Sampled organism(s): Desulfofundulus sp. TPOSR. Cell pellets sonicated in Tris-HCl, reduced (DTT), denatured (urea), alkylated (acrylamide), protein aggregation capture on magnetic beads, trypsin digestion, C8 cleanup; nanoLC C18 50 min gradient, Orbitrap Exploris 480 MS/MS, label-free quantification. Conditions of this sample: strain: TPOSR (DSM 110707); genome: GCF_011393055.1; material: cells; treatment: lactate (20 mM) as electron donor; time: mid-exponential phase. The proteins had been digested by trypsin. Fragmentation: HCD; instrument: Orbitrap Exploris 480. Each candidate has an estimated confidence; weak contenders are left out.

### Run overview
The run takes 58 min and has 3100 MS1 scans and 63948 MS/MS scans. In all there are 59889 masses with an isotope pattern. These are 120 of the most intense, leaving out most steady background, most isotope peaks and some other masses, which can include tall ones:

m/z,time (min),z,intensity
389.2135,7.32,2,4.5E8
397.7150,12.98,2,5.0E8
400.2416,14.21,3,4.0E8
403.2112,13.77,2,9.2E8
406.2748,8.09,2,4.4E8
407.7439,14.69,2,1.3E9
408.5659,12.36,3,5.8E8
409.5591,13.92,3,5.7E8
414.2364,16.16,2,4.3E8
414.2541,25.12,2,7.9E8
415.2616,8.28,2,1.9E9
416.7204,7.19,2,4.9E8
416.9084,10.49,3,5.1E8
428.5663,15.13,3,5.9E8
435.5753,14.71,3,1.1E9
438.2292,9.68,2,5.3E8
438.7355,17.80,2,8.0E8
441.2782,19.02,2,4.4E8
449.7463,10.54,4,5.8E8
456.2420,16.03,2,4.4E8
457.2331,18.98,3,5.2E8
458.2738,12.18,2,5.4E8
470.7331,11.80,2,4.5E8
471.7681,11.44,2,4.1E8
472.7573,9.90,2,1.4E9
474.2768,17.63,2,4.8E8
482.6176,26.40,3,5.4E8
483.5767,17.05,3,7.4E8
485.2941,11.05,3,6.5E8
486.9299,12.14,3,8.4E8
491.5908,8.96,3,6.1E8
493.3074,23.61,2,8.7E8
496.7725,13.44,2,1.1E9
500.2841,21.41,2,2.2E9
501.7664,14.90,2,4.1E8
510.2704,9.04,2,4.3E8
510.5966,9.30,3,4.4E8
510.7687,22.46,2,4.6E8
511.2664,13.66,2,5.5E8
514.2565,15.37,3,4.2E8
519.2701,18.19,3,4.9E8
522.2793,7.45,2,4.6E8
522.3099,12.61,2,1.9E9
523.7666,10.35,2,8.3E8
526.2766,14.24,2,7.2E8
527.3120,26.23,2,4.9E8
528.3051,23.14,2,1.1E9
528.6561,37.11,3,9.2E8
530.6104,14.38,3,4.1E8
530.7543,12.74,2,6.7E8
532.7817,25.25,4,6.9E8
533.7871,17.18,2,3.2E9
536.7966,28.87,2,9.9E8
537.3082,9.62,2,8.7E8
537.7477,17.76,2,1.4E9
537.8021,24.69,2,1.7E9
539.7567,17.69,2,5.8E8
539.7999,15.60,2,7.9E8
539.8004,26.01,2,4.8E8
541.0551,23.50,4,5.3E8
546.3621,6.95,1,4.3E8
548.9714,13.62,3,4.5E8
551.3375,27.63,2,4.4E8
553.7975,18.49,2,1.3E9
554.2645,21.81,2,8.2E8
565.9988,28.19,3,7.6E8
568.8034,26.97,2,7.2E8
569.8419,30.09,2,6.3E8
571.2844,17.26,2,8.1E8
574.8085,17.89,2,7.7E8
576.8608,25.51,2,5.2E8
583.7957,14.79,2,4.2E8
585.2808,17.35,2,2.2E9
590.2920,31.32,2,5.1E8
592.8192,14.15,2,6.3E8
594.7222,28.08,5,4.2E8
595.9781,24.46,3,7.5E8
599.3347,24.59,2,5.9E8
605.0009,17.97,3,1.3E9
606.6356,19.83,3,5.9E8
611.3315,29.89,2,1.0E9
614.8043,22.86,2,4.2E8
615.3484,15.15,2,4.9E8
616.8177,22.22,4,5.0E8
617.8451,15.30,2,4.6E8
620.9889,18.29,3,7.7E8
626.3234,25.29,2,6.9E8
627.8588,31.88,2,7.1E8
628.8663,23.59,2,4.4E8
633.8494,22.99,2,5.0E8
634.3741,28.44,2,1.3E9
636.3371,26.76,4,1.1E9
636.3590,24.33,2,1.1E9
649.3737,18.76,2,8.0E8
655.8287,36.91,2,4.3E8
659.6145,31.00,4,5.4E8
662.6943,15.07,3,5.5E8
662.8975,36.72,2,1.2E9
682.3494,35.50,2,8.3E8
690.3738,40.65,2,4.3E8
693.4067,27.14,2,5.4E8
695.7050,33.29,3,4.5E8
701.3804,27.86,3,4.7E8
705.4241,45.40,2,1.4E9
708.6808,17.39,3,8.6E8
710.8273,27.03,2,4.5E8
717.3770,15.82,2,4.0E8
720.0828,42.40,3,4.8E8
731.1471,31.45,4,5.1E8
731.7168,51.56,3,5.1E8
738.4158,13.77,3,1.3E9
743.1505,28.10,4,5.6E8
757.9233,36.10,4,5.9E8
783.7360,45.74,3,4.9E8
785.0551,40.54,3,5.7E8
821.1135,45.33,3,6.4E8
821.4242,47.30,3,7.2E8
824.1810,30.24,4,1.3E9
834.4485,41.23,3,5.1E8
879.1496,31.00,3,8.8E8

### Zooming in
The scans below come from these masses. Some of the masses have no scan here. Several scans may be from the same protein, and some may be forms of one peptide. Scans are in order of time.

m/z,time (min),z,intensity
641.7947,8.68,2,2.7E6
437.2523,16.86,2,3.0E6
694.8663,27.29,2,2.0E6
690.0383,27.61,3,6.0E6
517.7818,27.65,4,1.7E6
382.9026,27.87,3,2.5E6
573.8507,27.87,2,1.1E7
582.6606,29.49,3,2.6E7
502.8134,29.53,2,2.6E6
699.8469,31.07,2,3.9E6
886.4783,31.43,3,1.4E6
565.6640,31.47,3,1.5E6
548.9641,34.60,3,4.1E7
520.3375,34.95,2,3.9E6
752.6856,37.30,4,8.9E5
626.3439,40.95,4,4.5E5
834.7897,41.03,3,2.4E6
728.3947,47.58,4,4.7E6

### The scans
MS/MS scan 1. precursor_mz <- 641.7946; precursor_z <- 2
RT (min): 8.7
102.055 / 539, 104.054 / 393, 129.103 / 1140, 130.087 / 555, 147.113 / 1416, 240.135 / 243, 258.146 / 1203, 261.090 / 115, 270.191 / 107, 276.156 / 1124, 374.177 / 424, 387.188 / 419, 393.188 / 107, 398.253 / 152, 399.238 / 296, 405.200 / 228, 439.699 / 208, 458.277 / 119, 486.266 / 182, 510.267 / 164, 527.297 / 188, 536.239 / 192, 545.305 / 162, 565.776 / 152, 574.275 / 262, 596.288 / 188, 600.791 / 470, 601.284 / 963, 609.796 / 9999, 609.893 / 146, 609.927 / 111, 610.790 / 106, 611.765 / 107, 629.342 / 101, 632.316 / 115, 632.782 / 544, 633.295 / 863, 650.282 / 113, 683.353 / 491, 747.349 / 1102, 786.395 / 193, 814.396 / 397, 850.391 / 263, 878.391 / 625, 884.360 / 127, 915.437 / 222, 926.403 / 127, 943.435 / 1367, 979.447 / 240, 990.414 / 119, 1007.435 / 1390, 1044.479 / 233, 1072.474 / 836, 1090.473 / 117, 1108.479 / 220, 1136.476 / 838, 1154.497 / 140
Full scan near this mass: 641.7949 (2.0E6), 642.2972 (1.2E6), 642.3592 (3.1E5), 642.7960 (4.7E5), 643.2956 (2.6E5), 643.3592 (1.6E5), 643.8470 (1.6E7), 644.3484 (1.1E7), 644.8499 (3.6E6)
Putative peptide: RIESM(+15.99)NMEEK
Confidence: 99%
Ion assignments: immonium E (102.055) | immonium M (104.054) | y1-H2O (129.103) | y1-NH3 (130.087) | y1 (147.113) | y2-H2O (258.146) | b2 (270.191) | y2 (276.156) | b6^2 (374.177) | y3-H2O (387.188) | b3 (399.238) | y3 (405.200) | b7^2 (439.699) | a4 (458.277) | b4 (486.266) | y4 (536.239) | precursor-CH4SO^2 (609.796) | precursor-H2O^2 (632.782) | y5 (650.282) | b6-CH4SO (683.353) | b6 (747.349) | b7-CH4SO (814.396) | a7 (850.391) | b7 (878.391) | y7 (884.360) | b8-CH4SO (943.435) | b8-NH3 (990.414) | b8 (1007.435) | b9-CH4SO (1072.474) | y9-H2O (1108.479) | b9 (1136.476)

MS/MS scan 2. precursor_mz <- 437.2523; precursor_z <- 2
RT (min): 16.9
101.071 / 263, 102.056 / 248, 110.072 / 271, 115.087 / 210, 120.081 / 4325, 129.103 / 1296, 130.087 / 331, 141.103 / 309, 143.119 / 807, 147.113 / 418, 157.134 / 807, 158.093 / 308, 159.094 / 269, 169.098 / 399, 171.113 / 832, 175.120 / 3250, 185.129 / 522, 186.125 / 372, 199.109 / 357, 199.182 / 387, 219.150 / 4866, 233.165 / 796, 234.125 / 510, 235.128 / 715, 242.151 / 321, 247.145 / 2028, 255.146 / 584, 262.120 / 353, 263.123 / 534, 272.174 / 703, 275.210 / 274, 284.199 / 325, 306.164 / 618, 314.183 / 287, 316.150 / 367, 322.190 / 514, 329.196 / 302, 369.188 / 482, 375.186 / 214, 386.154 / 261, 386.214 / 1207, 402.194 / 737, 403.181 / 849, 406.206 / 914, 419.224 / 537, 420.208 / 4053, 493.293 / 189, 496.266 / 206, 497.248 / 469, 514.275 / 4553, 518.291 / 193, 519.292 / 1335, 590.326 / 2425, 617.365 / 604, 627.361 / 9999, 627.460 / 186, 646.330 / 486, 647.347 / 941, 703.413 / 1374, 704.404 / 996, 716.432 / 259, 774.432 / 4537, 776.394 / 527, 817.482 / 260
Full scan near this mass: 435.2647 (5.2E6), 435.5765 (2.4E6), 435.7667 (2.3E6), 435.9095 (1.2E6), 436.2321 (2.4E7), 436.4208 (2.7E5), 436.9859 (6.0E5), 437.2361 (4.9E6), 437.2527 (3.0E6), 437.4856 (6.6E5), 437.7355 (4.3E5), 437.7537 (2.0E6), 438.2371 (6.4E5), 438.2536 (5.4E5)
Putative peptide: VFLNQPR
Confidence: 55%
Lower-ranked matches: VFLQNPR (prob. 40%)
The peaks leave doubt about the order of one residue pair.
Ion assignments (top candidate): immonium Q (101.071) | immonium F (120.081) | y1-NH3 (158.093) | y1 (175.120) | a2 (219.150) | b2 (247.145) | y2-NH3 (255.146) | y2 (272.174) | y5^2 (314.183) | y4-H2O (496.266) | y4-NH3 (497.248) | y4 (514.275) | y5 (627.361) | y6 (774.432)

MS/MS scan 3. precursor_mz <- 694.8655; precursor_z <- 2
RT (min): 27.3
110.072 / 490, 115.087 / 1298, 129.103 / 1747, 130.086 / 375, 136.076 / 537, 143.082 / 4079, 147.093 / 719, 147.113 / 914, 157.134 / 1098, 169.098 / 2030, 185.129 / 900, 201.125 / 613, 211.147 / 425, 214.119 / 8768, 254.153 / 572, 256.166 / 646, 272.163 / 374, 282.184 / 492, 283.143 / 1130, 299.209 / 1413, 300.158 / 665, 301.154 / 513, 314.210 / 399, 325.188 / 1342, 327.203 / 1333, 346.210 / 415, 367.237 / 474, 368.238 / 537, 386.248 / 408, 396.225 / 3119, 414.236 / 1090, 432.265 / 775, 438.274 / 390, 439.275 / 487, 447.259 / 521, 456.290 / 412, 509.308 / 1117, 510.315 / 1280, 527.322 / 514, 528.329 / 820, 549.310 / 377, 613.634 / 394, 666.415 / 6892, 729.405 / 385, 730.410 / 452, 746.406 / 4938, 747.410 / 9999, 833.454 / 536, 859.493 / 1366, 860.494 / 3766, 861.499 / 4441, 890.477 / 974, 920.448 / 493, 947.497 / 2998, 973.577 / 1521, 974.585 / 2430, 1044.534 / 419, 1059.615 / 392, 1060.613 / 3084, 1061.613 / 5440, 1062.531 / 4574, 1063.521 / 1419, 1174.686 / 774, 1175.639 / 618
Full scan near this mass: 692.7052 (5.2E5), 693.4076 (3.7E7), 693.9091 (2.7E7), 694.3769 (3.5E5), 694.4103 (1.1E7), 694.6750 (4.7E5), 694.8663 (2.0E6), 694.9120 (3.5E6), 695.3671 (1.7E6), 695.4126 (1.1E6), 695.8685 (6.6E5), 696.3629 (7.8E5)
Putative peptide: AAALDGGGSSGLWVK
Confidence: 99%
Ion assignments: a2 (115.087) | y1-H2O (129.103) | y1-NH3 (130.086) | b2 (143.082) | y1 (147.113) | b3 (214.119) | int AAL (256.166) | a4 (299.209) | int ALD (300.158) | b4 (327.203) | y3 (432.265) | y8 (833.454) | y9 (890.477) | y10 (947.497) | y11 (1062.531)

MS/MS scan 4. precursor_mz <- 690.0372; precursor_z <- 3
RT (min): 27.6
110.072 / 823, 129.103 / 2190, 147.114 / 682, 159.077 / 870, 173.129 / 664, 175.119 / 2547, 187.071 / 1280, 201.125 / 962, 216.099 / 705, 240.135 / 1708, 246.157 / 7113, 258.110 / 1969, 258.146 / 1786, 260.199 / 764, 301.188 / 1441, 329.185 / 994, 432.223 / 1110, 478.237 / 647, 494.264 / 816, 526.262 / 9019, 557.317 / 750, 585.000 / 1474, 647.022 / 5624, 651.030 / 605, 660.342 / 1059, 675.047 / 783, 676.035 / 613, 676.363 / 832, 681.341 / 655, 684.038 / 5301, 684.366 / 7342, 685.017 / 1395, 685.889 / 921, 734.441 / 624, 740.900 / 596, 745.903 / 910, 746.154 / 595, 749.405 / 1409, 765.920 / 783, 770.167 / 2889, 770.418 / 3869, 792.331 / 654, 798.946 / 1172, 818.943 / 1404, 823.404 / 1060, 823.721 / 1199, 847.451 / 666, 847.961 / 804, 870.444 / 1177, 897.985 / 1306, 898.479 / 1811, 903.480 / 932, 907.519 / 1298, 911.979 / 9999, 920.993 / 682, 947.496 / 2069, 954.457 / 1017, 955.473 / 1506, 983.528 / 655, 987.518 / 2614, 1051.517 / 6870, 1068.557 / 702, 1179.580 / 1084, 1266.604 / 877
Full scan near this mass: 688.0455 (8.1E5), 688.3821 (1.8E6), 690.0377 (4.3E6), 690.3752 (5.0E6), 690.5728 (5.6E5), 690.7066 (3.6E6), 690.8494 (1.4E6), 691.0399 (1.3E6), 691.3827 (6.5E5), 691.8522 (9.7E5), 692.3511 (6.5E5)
Putative peptide: EGERVQAGQLLARVEGEAR
Confidence: 99%
Ion assignments: a2 (159.077) | y1 (175.119) | b2 (187.071) | y2 (246.157) | int GEA (258.110) | y4 (432.223) | b9^2 (478.237) | b10-NH3^2 (526.262) | y10^2 (557.317) | y16^3 (585.000) | y18^3 (647.022) | y6 (660.342) | b6-H2O (681.341) | precursor-H2O^3 (684.038) | precursor-NH3^3 (684.366) | y14-NH3^2 (740.900) | b14-NH3^2 (745.903) | y14^2 (749.405) | y15^2 (798.946) | b15^2 (818.943) | b16^2 (847.451) | y8-NH3 (870.444) | b17^2 (911.979) | b18^2 (947.496) | b9 (955.473) | y9-NH3 (983.528) | b10-NH3 (1051.517) | b10 (1068.557)

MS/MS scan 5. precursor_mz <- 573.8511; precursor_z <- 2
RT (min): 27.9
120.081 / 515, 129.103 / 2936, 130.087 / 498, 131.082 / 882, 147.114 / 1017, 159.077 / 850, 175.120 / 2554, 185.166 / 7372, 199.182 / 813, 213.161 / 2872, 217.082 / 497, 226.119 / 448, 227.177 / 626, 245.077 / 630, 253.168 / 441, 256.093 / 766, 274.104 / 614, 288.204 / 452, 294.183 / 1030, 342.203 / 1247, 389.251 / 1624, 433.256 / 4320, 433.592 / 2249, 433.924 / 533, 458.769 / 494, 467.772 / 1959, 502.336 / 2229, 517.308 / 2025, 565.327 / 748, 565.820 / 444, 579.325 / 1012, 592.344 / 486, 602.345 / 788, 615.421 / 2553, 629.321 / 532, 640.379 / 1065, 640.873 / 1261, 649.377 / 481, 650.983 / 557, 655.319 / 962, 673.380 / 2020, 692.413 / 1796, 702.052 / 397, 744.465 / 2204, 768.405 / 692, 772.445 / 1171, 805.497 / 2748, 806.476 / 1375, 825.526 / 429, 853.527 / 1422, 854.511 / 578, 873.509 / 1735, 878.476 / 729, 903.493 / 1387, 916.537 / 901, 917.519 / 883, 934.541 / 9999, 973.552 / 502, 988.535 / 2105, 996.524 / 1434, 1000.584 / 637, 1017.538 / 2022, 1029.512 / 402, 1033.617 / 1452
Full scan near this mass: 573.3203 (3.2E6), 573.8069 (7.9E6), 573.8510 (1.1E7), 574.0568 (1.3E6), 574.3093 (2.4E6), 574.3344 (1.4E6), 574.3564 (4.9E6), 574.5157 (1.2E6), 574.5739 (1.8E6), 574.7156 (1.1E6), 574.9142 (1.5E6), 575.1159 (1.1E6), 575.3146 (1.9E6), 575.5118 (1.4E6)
Putative peptide: LVELIREFK
Confidence: 99%
Ion assignments: immonium F (120.081) | y1-H2O (129.103) | y1-NH3 (130.087) | y1 (147.114) | a2 (185.166) | int LI-CO (199.182) | b2 (213.161) | int LI (227.177) | y2 (294.183) | b3 (342.203) | y7-H2O^2 (458.769) | y7^2 (467.772) | y8^2 (517.308) | y4 (579.325) | y5 (692.413) | y6 (805.497) | y7-H2O (916.537) | y7-NH3 (917.519) | y7 (934.541) | b8 (1000.584) | y8 (1033.617)

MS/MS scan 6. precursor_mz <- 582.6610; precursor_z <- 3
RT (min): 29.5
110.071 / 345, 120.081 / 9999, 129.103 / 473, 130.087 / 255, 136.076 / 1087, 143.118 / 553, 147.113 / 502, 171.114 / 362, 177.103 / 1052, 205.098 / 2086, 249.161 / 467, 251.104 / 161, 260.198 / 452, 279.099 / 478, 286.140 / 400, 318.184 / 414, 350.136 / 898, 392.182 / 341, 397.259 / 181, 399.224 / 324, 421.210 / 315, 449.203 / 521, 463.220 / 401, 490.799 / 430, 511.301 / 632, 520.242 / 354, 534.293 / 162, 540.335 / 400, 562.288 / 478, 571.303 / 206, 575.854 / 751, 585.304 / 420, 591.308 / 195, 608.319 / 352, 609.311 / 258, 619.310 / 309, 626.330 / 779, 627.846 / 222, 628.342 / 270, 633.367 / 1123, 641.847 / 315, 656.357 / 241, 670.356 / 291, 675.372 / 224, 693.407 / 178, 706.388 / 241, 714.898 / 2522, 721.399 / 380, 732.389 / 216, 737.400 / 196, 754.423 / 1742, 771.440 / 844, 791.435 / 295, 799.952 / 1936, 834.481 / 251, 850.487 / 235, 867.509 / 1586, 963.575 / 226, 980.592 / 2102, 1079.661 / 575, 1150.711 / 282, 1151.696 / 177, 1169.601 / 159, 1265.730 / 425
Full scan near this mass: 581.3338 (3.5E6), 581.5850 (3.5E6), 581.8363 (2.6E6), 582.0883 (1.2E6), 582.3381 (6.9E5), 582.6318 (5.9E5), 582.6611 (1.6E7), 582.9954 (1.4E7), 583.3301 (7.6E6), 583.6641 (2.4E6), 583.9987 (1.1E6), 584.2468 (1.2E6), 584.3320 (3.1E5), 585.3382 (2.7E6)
Putative peptide: FGLYDAVLIKDNHIK
Confidence: 99%
Ion assignments: immonium H (110.071) | immonium F (120.081) | y1-H2O (129.103) | y1-NH3 (130.087) | immonium Y (136.076) | int GL-CO (143.118) | y1 (147.113) | int GL (171.114) | a2 (177.103) | b2 (205.098) | int YD-CO (251.104) | y2 (260.198) | int YD (279.099) | int DAV (286.140) | b3 (318.184) | int YDA (350.136) | int LYD (392.182) | y3 (397.259) | int DAVL (399.224) | int GLYD (449.203) | int LYDA (463.220) | y8^2 (490.799) | y4 (511.301) | y9^2 (540.335) | y10^2 (575.854) | y5-H2O (608.319) | y5 (626.330) | y11^2 (633.367) | y12-NH3^2 (706.388) | y12^2 (714.898) | y6-NH3 (737.400) | y6 (754.423) | y13^2 (771.440) | b14-H2O^2 (791.435) | y14^2 (799.952) | y7-NH3 (850.487) | y7 (867.509) | y8-NH3 (963.575) | y8 (980.592) | y9 (1079.661) | y11 (1265.730)

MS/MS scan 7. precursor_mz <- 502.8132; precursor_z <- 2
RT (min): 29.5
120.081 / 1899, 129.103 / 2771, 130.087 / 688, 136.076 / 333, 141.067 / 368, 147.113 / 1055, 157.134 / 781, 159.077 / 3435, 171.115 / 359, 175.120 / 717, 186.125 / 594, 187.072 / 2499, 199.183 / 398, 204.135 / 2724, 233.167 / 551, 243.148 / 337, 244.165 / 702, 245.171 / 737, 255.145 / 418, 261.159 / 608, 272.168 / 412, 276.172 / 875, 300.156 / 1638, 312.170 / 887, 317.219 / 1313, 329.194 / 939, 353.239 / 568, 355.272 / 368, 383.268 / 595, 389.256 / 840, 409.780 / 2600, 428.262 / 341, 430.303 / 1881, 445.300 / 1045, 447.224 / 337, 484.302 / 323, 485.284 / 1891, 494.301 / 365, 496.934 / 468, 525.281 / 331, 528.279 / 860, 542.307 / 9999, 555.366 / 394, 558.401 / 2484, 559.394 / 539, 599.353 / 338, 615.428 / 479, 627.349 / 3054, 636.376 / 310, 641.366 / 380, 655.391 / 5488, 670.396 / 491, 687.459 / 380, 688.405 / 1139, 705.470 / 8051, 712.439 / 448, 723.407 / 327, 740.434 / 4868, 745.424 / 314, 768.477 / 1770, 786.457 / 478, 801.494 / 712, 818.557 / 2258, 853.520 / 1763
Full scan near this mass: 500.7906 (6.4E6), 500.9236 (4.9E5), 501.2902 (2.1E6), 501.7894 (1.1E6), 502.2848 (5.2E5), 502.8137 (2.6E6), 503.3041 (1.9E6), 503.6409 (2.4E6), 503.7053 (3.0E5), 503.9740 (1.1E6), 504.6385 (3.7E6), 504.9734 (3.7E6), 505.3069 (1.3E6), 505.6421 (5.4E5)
Putative peptide: DAIFKLIGK
Confidence: 99%
Ion assignments: immonium F (120.081) | y1-H2O (129.103) | y1-NH3 (130.087) | y1 (147.113) | a2 (159.077) | int IG (171.115) | y2-H2O (186.125) | b2 (187.072) | y2 (204.135) | int IF-CO (233.167) | int IF (261.159) | int FK (276.172) | b3 (300.156) | y3 (317.219) | y6^2 (353.239) | int KLI (355.272) | int IFK (389.256) | y7^2 (409.780) | y4 (430.303) | y8^2 (445.300) | b4 (447.224) | precursor-NH3^2 (494.301) | y5 (558.401) | b6-H2O (670.396) | b6 (688.405) | y6 (705.470) | b7 (801.494) | y7 (818.557)

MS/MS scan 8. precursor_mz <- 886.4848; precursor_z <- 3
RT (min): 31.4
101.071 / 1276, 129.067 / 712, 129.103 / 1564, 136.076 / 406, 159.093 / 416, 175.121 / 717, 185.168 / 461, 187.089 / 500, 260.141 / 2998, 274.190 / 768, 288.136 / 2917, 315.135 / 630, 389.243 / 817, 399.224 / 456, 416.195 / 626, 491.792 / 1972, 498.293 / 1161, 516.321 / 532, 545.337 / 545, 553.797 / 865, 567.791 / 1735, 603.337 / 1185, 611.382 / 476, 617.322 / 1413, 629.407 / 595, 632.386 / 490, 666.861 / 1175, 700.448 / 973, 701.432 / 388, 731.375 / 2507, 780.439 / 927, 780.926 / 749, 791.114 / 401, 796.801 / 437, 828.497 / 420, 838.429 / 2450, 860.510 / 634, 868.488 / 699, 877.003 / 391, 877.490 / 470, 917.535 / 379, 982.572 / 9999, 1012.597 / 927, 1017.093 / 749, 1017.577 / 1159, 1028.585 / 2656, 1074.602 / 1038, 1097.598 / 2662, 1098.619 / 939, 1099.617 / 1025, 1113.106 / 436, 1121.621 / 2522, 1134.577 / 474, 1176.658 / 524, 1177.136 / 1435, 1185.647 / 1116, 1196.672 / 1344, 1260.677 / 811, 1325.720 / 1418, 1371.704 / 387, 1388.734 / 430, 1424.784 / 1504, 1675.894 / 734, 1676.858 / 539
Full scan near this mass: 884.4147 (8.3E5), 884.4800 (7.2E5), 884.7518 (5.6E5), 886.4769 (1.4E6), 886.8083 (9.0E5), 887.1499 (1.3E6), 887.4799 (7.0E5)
Putative peptide: TWQGEPLKGHVVEVDPGQALLEVR
Confidence: 90%
Ion assignments: immonium Q (101.071) | immonium W (159.093) | y1 (175.121) | a2 (260.141) | y2 (274.190) | b2 (288.136) | int QGE (315.135) | b3 (416.195) | y9^2 (491.792) | y4 (516.321) | b10^2 (567.791) | y5-H2O (611.382) | b11^2 (617.322) | y5 (629.407) | b12^2 (666.861) | y6 (700.448) | b13^2 (731.375) | b14^2 (780.926) | y7 (828.497) | b15^2 (838.429) | y8-NH3 (868.488) | y9 (982.572) | y19^2 (1028.585) | y10 (1097.598) | y21-NH3^2 (1113.106) | y21^2 (1121.621) | b10 (1134.577) | y22-H2O^2 (1176.658) | y22-NH3^2 (1177.136) | y22^2 (1185.647) | y11 (1196.672) | y12 (1325.720) | y13 (1424.784)

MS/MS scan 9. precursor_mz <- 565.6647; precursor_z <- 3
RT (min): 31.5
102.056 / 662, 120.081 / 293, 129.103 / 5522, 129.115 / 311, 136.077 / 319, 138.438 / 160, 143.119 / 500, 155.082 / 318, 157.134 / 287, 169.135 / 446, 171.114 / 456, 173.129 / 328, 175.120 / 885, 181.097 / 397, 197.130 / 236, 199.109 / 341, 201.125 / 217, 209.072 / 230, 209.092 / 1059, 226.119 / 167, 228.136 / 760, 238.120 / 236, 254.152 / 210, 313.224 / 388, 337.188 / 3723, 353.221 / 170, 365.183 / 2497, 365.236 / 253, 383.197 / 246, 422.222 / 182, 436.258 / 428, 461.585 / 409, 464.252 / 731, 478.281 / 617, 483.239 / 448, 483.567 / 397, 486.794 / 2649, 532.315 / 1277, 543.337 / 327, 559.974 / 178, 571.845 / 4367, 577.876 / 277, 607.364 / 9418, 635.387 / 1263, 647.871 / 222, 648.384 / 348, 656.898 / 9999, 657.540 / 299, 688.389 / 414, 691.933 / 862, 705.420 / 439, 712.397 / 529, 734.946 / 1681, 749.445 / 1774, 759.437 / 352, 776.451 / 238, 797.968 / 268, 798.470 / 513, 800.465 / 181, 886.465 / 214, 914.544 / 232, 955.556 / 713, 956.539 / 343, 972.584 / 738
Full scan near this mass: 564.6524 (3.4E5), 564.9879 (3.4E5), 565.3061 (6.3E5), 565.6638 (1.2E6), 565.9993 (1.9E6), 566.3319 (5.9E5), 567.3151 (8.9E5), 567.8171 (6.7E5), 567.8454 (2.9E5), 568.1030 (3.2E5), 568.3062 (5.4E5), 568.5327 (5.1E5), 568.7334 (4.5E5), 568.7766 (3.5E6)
Putative peptide: EPGVVAGLPVAGAVFRR
Confidence: 99%
Ion assignments: a1 (102.056) | immonium F (120.081) | immonium R (129.115) | int VA-CO (143.119) | int PG (155.082) | int PV-CO (169.135) | int VA (171.114) | y1 (175.120) | int PV (197.130) | a2 (199.109) | b2-H2O (209.092) | int VAG (228.136) | int PGV (254.152) | int PGVV (353.221) | b4-H2O (365.183) | b4 (383.197) | b5-H2O (464.252) | y9-NH3^2 (478.281) | y9^2 (486.794) | y10^2 (543.337) | y11^2 (571.845) | y12^2 (607.364) | y13-NH3^2 (648.384) | y13^2 (656.898) | y6-NH3 (688.389) | y6 (705.420) | y15^2 (734.946) | y7-NH3 (759.437) | y7 (776.451) | y9-NH3 (955.556) | y9 (972.584)

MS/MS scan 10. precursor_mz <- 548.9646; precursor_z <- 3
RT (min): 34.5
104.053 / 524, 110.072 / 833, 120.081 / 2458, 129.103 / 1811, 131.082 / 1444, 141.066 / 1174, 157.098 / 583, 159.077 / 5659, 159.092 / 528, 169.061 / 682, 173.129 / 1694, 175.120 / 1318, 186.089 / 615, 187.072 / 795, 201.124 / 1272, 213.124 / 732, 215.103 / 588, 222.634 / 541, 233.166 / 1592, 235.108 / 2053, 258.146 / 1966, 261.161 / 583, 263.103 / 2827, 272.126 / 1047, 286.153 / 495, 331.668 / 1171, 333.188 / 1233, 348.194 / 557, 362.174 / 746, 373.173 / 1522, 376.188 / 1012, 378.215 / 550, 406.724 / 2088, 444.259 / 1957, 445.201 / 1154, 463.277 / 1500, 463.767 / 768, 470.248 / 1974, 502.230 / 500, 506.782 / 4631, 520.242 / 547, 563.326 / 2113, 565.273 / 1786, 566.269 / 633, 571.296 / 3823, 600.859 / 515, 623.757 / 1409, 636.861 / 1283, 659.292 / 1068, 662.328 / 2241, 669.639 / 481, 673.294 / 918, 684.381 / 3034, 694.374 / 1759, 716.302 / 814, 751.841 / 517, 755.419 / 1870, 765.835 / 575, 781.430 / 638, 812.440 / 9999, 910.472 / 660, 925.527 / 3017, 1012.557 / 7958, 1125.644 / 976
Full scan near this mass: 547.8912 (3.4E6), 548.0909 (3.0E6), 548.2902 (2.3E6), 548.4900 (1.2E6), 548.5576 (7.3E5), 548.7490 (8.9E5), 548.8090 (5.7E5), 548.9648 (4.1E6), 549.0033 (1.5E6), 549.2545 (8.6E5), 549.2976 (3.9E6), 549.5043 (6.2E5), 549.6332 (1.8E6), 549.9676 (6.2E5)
Putative peptide: TGVDFISLGALTHSAR
Confidence: 99%
Ion assignments: immonium H (110.072) | immonium F (120.081) | int GV-CO (129.103) | a2 (131.082) | b2-H2O (141.066) | int GV (157.098) | b2 (159.077) | int IS-CO (173.129) | y1 (175.120) | int IS (201.124) | int VD (215.103) | int FI-CO (233.166) | int DF-CO (235.108) | b3 (258.146) | int FI (261.161) | int DF (263.103) | int GVD (272.126) | y5^2 (286.153) | y3 (333.188) | int FIS (348.194) | int VDF (362.174) | b4 (373.173) | int DFI (376.188) | y7^2 (378.215) | y8^2 (406.724) | y4 (470.248) | b5-H2O (502.230) | y10^2 (506.782) | b5 (520.242) | y11^2 (563.326) | y5 (571.296) | y12^2 (636.861) | y6 (684.381) | y13^2 (694.374) | y7 (755.419) | y8 (812.440) | y9 (925.527) | y10 (1012.557) | y11 (1125.644)

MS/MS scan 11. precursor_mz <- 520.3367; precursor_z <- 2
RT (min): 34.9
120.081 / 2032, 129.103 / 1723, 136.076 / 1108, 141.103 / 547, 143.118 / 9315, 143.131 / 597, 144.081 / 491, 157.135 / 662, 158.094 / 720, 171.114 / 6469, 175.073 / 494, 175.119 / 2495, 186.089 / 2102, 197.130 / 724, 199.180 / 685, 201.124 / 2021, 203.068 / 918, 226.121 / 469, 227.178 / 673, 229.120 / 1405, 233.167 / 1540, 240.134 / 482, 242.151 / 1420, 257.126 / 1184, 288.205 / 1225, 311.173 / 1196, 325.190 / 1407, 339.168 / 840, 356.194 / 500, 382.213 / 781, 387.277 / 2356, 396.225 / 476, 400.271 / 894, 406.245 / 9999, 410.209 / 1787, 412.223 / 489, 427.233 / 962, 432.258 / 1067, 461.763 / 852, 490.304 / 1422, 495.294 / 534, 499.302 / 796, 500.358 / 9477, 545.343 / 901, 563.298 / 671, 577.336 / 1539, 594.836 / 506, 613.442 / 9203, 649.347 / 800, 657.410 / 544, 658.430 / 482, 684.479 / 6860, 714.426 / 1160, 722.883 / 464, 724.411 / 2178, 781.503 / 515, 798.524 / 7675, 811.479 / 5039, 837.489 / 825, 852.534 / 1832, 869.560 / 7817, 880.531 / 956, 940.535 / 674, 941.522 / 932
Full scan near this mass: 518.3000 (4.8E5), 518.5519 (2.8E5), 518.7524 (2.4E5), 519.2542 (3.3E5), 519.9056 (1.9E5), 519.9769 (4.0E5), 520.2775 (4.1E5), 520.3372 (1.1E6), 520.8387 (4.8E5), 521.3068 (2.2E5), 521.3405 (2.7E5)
Putative peptide: GLANAILVLR
Confidence: 99%
Ion assignments: a2 (143.118) | y1-NH3 (158.094) | b2 (171.114) | y1 (175.119) | int AN (186.089) | int IL-CO (199.180) | int IL (227.178) | b3 (242.151) | int ANA (257.126) | y2 (288.205) | b4-NH3 (339.168) | b4 (356.194) | y3 (387.277) | b5-NH3 (410.209) | b5 (427.233) | y4 (500.358) | y5 (613.442) | y6 (684.479) | y7-NH3 (781.503) | y7 (798.524) | y8-NH3 (852.534) | y8 (869.560)

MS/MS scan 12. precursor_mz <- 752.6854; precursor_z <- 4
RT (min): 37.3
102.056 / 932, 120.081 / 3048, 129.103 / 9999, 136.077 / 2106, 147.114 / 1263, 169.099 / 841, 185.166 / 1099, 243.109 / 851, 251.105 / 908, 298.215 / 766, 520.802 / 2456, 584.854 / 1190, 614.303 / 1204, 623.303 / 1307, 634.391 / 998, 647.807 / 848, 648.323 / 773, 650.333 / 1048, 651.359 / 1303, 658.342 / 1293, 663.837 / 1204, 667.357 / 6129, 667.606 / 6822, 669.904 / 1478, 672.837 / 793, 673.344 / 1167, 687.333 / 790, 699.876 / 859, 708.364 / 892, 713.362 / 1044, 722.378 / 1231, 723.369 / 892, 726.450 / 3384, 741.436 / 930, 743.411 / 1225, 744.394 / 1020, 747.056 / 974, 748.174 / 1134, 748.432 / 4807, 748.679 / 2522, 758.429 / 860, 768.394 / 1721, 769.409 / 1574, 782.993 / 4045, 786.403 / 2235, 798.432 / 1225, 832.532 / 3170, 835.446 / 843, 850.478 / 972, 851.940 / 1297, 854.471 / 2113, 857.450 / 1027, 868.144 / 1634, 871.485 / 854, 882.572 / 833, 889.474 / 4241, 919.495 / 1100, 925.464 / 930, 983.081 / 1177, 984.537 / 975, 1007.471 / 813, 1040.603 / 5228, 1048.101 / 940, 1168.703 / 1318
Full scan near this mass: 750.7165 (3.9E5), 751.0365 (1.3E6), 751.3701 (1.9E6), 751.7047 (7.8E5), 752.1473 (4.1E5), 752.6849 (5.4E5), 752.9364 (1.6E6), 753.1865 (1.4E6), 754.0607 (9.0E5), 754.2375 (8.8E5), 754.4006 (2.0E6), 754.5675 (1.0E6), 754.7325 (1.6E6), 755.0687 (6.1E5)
Putative peptide: ESNKDLVKESDVVILAVKPQVVEEVLK
Confidence: 90%
Ion assignments: a1 (102.056) | y1-H2O (129.103) | y1 (147.114) | int ILA (298.215) | y9^2 (520.802) | y10^2 (584.854) | b11-H2O^2 (614.303) | b11^2 (623.303) | y11^2 (634.391) | b12-H2O^2 (663.837) | y12^2 (669.904) | b12^2 (672.837) | b12^2 isotope (673.344) | b6 (687.333) | b13-H2O^2 (713.362) | b13^2 (722.378) | y13^2 (726.450) | y20^3 (741.436) | precursor-H2O^4 (748.174) | precursor-NH3^4 (748.432) | precursor-NH3^4 isotope (748.679) | b7-H2O (768.394) | y14^2 (782.993) | b7 (786.403) | y15^2 (832.532) | b15^2 (835.446) | y18^2 (983.081) | b18^2 (984.537) | y9 (1040.603) | y10 (1168.703)

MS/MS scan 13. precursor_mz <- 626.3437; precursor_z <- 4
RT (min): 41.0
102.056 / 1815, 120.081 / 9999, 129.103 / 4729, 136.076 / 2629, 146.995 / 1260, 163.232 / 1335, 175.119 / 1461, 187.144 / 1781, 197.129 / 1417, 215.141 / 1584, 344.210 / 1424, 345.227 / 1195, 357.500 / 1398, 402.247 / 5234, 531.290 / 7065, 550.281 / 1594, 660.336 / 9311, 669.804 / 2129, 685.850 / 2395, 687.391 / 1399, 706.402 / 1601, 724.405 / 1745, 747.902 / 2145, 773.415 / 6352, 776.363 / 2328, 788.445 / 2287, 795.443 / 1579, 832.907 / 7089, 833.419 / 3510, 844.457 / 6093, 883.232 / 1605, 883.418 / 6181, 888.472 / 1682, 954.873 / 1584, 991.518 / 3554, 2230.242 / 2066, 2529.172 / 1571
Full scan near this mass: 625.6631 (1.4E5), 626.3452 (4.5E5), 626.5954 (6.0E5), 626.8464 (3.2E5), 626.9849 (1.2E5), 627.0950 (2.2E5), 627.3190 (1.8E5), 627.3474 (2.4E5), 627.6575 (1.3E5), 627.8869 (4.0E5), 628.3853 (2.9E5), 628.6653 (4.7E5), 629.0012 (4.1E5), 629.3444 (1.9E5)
Putative peptide: LKNMVTTPGGTAIAGVFALEEGGLR
Confidence: 90%
Ion assignments: immonium E (102.056) | immonium F (120.081) | y1 (175.119) | y3 (345.227) | y4 (402.247) | y5 (531.290) | y6 (660.336) | b6 (687.391) | b16-NH3^2 (747.902) | y7 (773.415) | b7 (788.445) | y8 (844.457) | y9 (991.518)

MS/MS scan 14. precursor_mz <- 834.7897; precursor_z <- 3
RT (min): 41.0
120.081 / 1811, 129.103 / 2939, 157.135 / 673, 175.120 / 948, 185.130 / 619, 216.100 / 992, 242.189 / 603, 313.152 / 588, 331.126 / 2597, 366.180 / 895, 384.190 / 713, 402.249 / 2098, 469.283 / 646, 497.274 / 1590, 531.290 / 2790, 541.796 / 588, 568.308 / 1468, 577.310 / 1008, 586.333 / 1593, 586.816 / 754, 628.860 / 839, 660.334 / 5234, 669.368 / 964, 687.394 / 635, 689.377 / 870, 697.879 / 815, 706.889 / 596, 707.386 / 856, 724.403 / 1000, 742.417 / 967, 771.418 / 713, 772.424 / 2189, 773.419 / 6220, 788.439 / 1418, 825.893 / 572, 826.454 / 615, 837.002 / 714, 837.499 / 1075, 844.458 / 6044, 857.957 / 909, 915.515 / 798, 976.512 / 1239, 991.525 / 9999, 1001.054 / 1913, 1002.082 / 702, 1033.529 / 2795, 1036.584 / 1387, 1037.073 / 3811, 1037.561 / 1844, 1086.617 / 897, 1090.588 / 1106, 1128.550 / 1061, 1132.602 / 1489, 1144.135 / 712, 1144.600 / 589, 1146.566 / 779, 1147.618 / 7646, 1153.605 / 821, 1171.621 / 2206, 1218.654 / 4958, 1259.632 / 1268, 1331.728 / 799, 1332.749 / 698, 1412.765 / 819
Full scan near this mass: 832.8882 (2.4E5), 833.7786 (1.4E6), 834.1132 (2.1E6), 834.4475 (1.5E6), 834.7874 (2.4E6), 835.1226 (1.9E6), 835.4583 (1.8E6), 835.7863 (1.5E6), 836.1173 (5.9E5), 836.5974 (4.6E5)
Same neutral mass as scan 13, at another charge and at about the same time. The peaks in common include that scan's b7, y1, y4, y5, y6, y7, y8 and y9.
Putative peptide: LKNMVTTPGGTAIAGVFALEEGGLR
Confidence: 99%
Ion assignments: immonium F (120.081) | int AI-CO (157.135) | y1 (175.120) | int AI (185.130) | int GGT (216.100) | b2 (242.189) | int TPGG (313.152) | int PGGTA (384.190) | y4 (402.249) | int PGGTAI (497.274) | y5 (531.290) | b11-H2O^2 (541.796) | b12-H2O^2 (577.310) | y6 (660.334) | b6 (687.394) | b15-H2O^2 (697.879) | b15^2 (706.889) | b15^2 isotope (707.386) | b7-NH3 (771.418) | y7 (773.419) | b7 (788.439) | y8-H2O (826.454) | y8 (844.458) | y18^2 (857.957) | y9 (991.525) | y10 (1090.588) | y11 (1147.618) | b12-H2O (1153.605) | b12 (1171.621) | y12 (1218.654) | y13 (1331.728) | b15 (1412.765)

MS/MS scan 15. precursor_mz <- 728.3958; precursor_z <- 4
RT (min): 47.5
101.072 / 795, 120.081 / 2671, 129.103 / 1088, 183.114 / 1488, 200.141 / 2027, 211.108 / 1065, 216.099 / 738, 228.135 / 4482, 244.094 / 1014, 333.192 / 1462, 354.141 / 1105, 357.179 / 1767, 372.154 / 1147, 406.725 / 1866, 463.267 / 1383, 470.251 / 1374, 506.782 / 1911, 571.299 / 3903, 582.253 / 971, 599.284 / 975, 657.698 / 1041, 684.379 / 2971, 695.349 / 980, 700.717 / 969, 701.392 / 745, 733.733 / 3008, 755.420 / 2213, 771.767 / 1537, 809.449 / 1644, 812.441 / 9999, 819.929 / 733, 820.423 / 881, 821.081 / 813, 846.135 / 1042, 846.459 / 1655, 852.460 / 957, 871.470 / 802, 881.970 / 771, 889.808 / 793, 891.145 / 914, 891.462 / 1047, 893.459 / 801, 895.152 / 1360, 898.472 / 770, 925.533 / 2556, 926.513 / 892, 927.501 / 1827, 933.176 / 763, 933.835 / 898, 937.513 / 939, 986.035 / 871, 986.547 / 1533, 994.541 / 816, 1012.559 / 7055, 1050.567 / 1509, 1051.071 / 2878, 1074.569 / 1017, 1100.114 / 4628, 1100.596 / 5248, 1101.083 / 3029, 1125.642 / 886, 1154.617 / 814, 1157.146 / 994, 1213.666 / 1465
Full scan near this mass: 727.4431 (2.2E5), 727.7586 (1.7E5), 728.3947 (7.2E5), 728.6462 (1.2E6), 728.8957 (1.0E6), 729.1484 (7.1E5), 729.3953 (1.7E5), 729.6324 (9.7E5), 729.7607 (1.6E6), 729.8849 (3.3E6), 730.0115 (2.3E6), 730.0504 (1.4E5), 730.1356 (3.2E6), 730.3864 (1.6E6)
Relative to scan 10, this peptide measures about 1265.68 Da heavier. The peaks in common include scan 10's y6, y7, y8, y8^2, y9, y10, y10^2 and y11.
Putative peptide: INEQNIVEVARTGVDFISLGALTHSAR
Confidence: 99%
Ion assignments: immonium Q (101.072) | immonium F (120.081) | a2 (200.141) | b2-NH3 (211.108) | int NE-CO (216.099) | b2 (228.135) | int NE (244.094) | y3 (333.192) | int NEQ-H2O (354.141) | b3 (357.179) | int NEQ (372.154) | y8^2 (406.725) | y9^2 (463.267) | y4 (470.251) | y10^2 (506.782) | y5 (571.299) | b5-NH3 (582.253) | b5 (599.284) | y19^3 (657.698) | y6 (684.379) | b6-NH3 (695.349) | y20^3 (700.717) | y21^3 (733.733) | y7 (755.420) | y23^3 (809.449) | y8 (812.441) | b15^2 (819.929) | b15^2 isotope (820.423) | b16^2 (893.459) | y25^3 (895.152) | y9 (925.533) | y18-H2O^2 (927.501) | y26^3 (933.176) | y19^2 (986.035) | y10-H2O (994.541) | y10 (1012.559) | y20^2 (1050.567) | y20^2 isotope (1051.071) | y21^2 (1100.114) | y11 (1125.642) | y23^2 (1213.666)

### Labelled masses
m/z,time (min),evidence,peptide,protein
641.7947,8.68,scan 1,RIESM(+15.99)NMEEK,nusG
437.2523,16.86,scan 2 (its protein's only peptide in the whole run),VFLNQPR (uncertain),"DUF4349 domain-containing protein (A0A6N7IV58), if the peptide is right (rests on one peptide)"
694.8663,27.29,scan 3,AAALDGGGSSGLWVK,Copper amine oxidase N-terminal domain-containing protein (A0A1M6I0Y8)
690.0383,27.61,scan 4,EGERVQAGQLLARVEGEAR,Probable nicotinate-nucleotide pyrophosphorylase [carboxylating] (A0A1M6E041)
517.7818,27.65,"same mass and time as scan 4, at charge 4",EGERVQAGQLLARVEGEAR,Probable nicotinate-nucleotide pyrophosphorylase [carboxylating] (A0A1M6E041)
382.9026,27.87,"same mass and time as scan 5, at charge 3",LVELIREFK,Probable nicotinate-nucleotide pyrophosphorylase [carboxylating] (A0A1M6E041)
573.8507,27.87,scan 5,LVELIREFK,Probable nicotinate-nucleotide pyrophosphorylase [carboxylating] (A0A1M6E041)
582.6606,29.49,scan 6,FGLYDAVLIKDNHIK,Probable nicotinate-nucleotide pyrophosphorylase [carboxylating] (A0A1M6E041)
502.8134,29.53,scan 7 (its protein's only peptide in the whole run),DAIFKLIGK,"Transcriptional regulator, AbrB family (A0A1M6HQB4) (rests on one peptide)"
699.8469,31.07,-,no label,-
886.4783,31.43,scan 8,TWQGEPLKGHVVEVDPGQALLEVR,Copper amine oxidase N-terminal domain-containing protein (A0A1M6I0Y8)
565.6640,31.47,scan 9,EPGVVAGLPVAGAVFRR,Probable nicotinate-nucleotide pyrophosphorylase [carboxylating] (A0A1M6E041)
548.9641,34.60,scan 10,TGVDFISLGALTHSAR,Probable nicotinate-nucleotide pyrophosphorylase [carboxylating] (A0A1M6E041)
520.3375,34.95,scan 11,GLANAILVLR,Copper amine oxidase N-terminal domain-containing protein (A0A1M6I0Y8)
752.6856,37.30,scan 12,ESNKDLVKESDVVILAVKPQVVEEVLK,proC
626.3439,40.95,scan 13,LKNMVTTPGGTAIAGVFALEEGGLR,proC
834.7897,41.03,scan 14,LKNMVTTPGGTAIAGVFALEEGGLR,proC
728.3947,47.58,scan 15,INEQNIVEVARTGVDFISLGALTHSAR,Probable nicotinate-nucleotide pyrophosphorylase [carboxylating] (A0A1M6E041)

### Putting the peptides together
- Scans 3, 8 and 11: 3 peptides of Copper amine oxidase N-terminal domain-containing protein (SAMN02745219_02176, A0A1M6I0Y8, Desulfofundulus thermosubterraneus). These scans cover residues 79-102, 365-379 and 393-402 of its 520 residues.
- Scans 4, 5, 6, 9, 10 and 15: 6 peptides of Probable nicotinate-nucleotide pyrophosphorylase [carboxylating] (SAMN02745219_01076, A0A1M6E041, Desulfofundulus thermosubterraneus). These scans cover residues 43-59, 72-90, 116-124, 155-169 and 241-267 of its 281 residues.
- Scans 12, 13 and 14: 2 peptides of Pyrroline-5-carboxylate reductase (proC, A0A1M6CFV4, Desulfofundulus thermosubterraneus). These scans cover residues 57-83 and 227-251 of its 273 residues.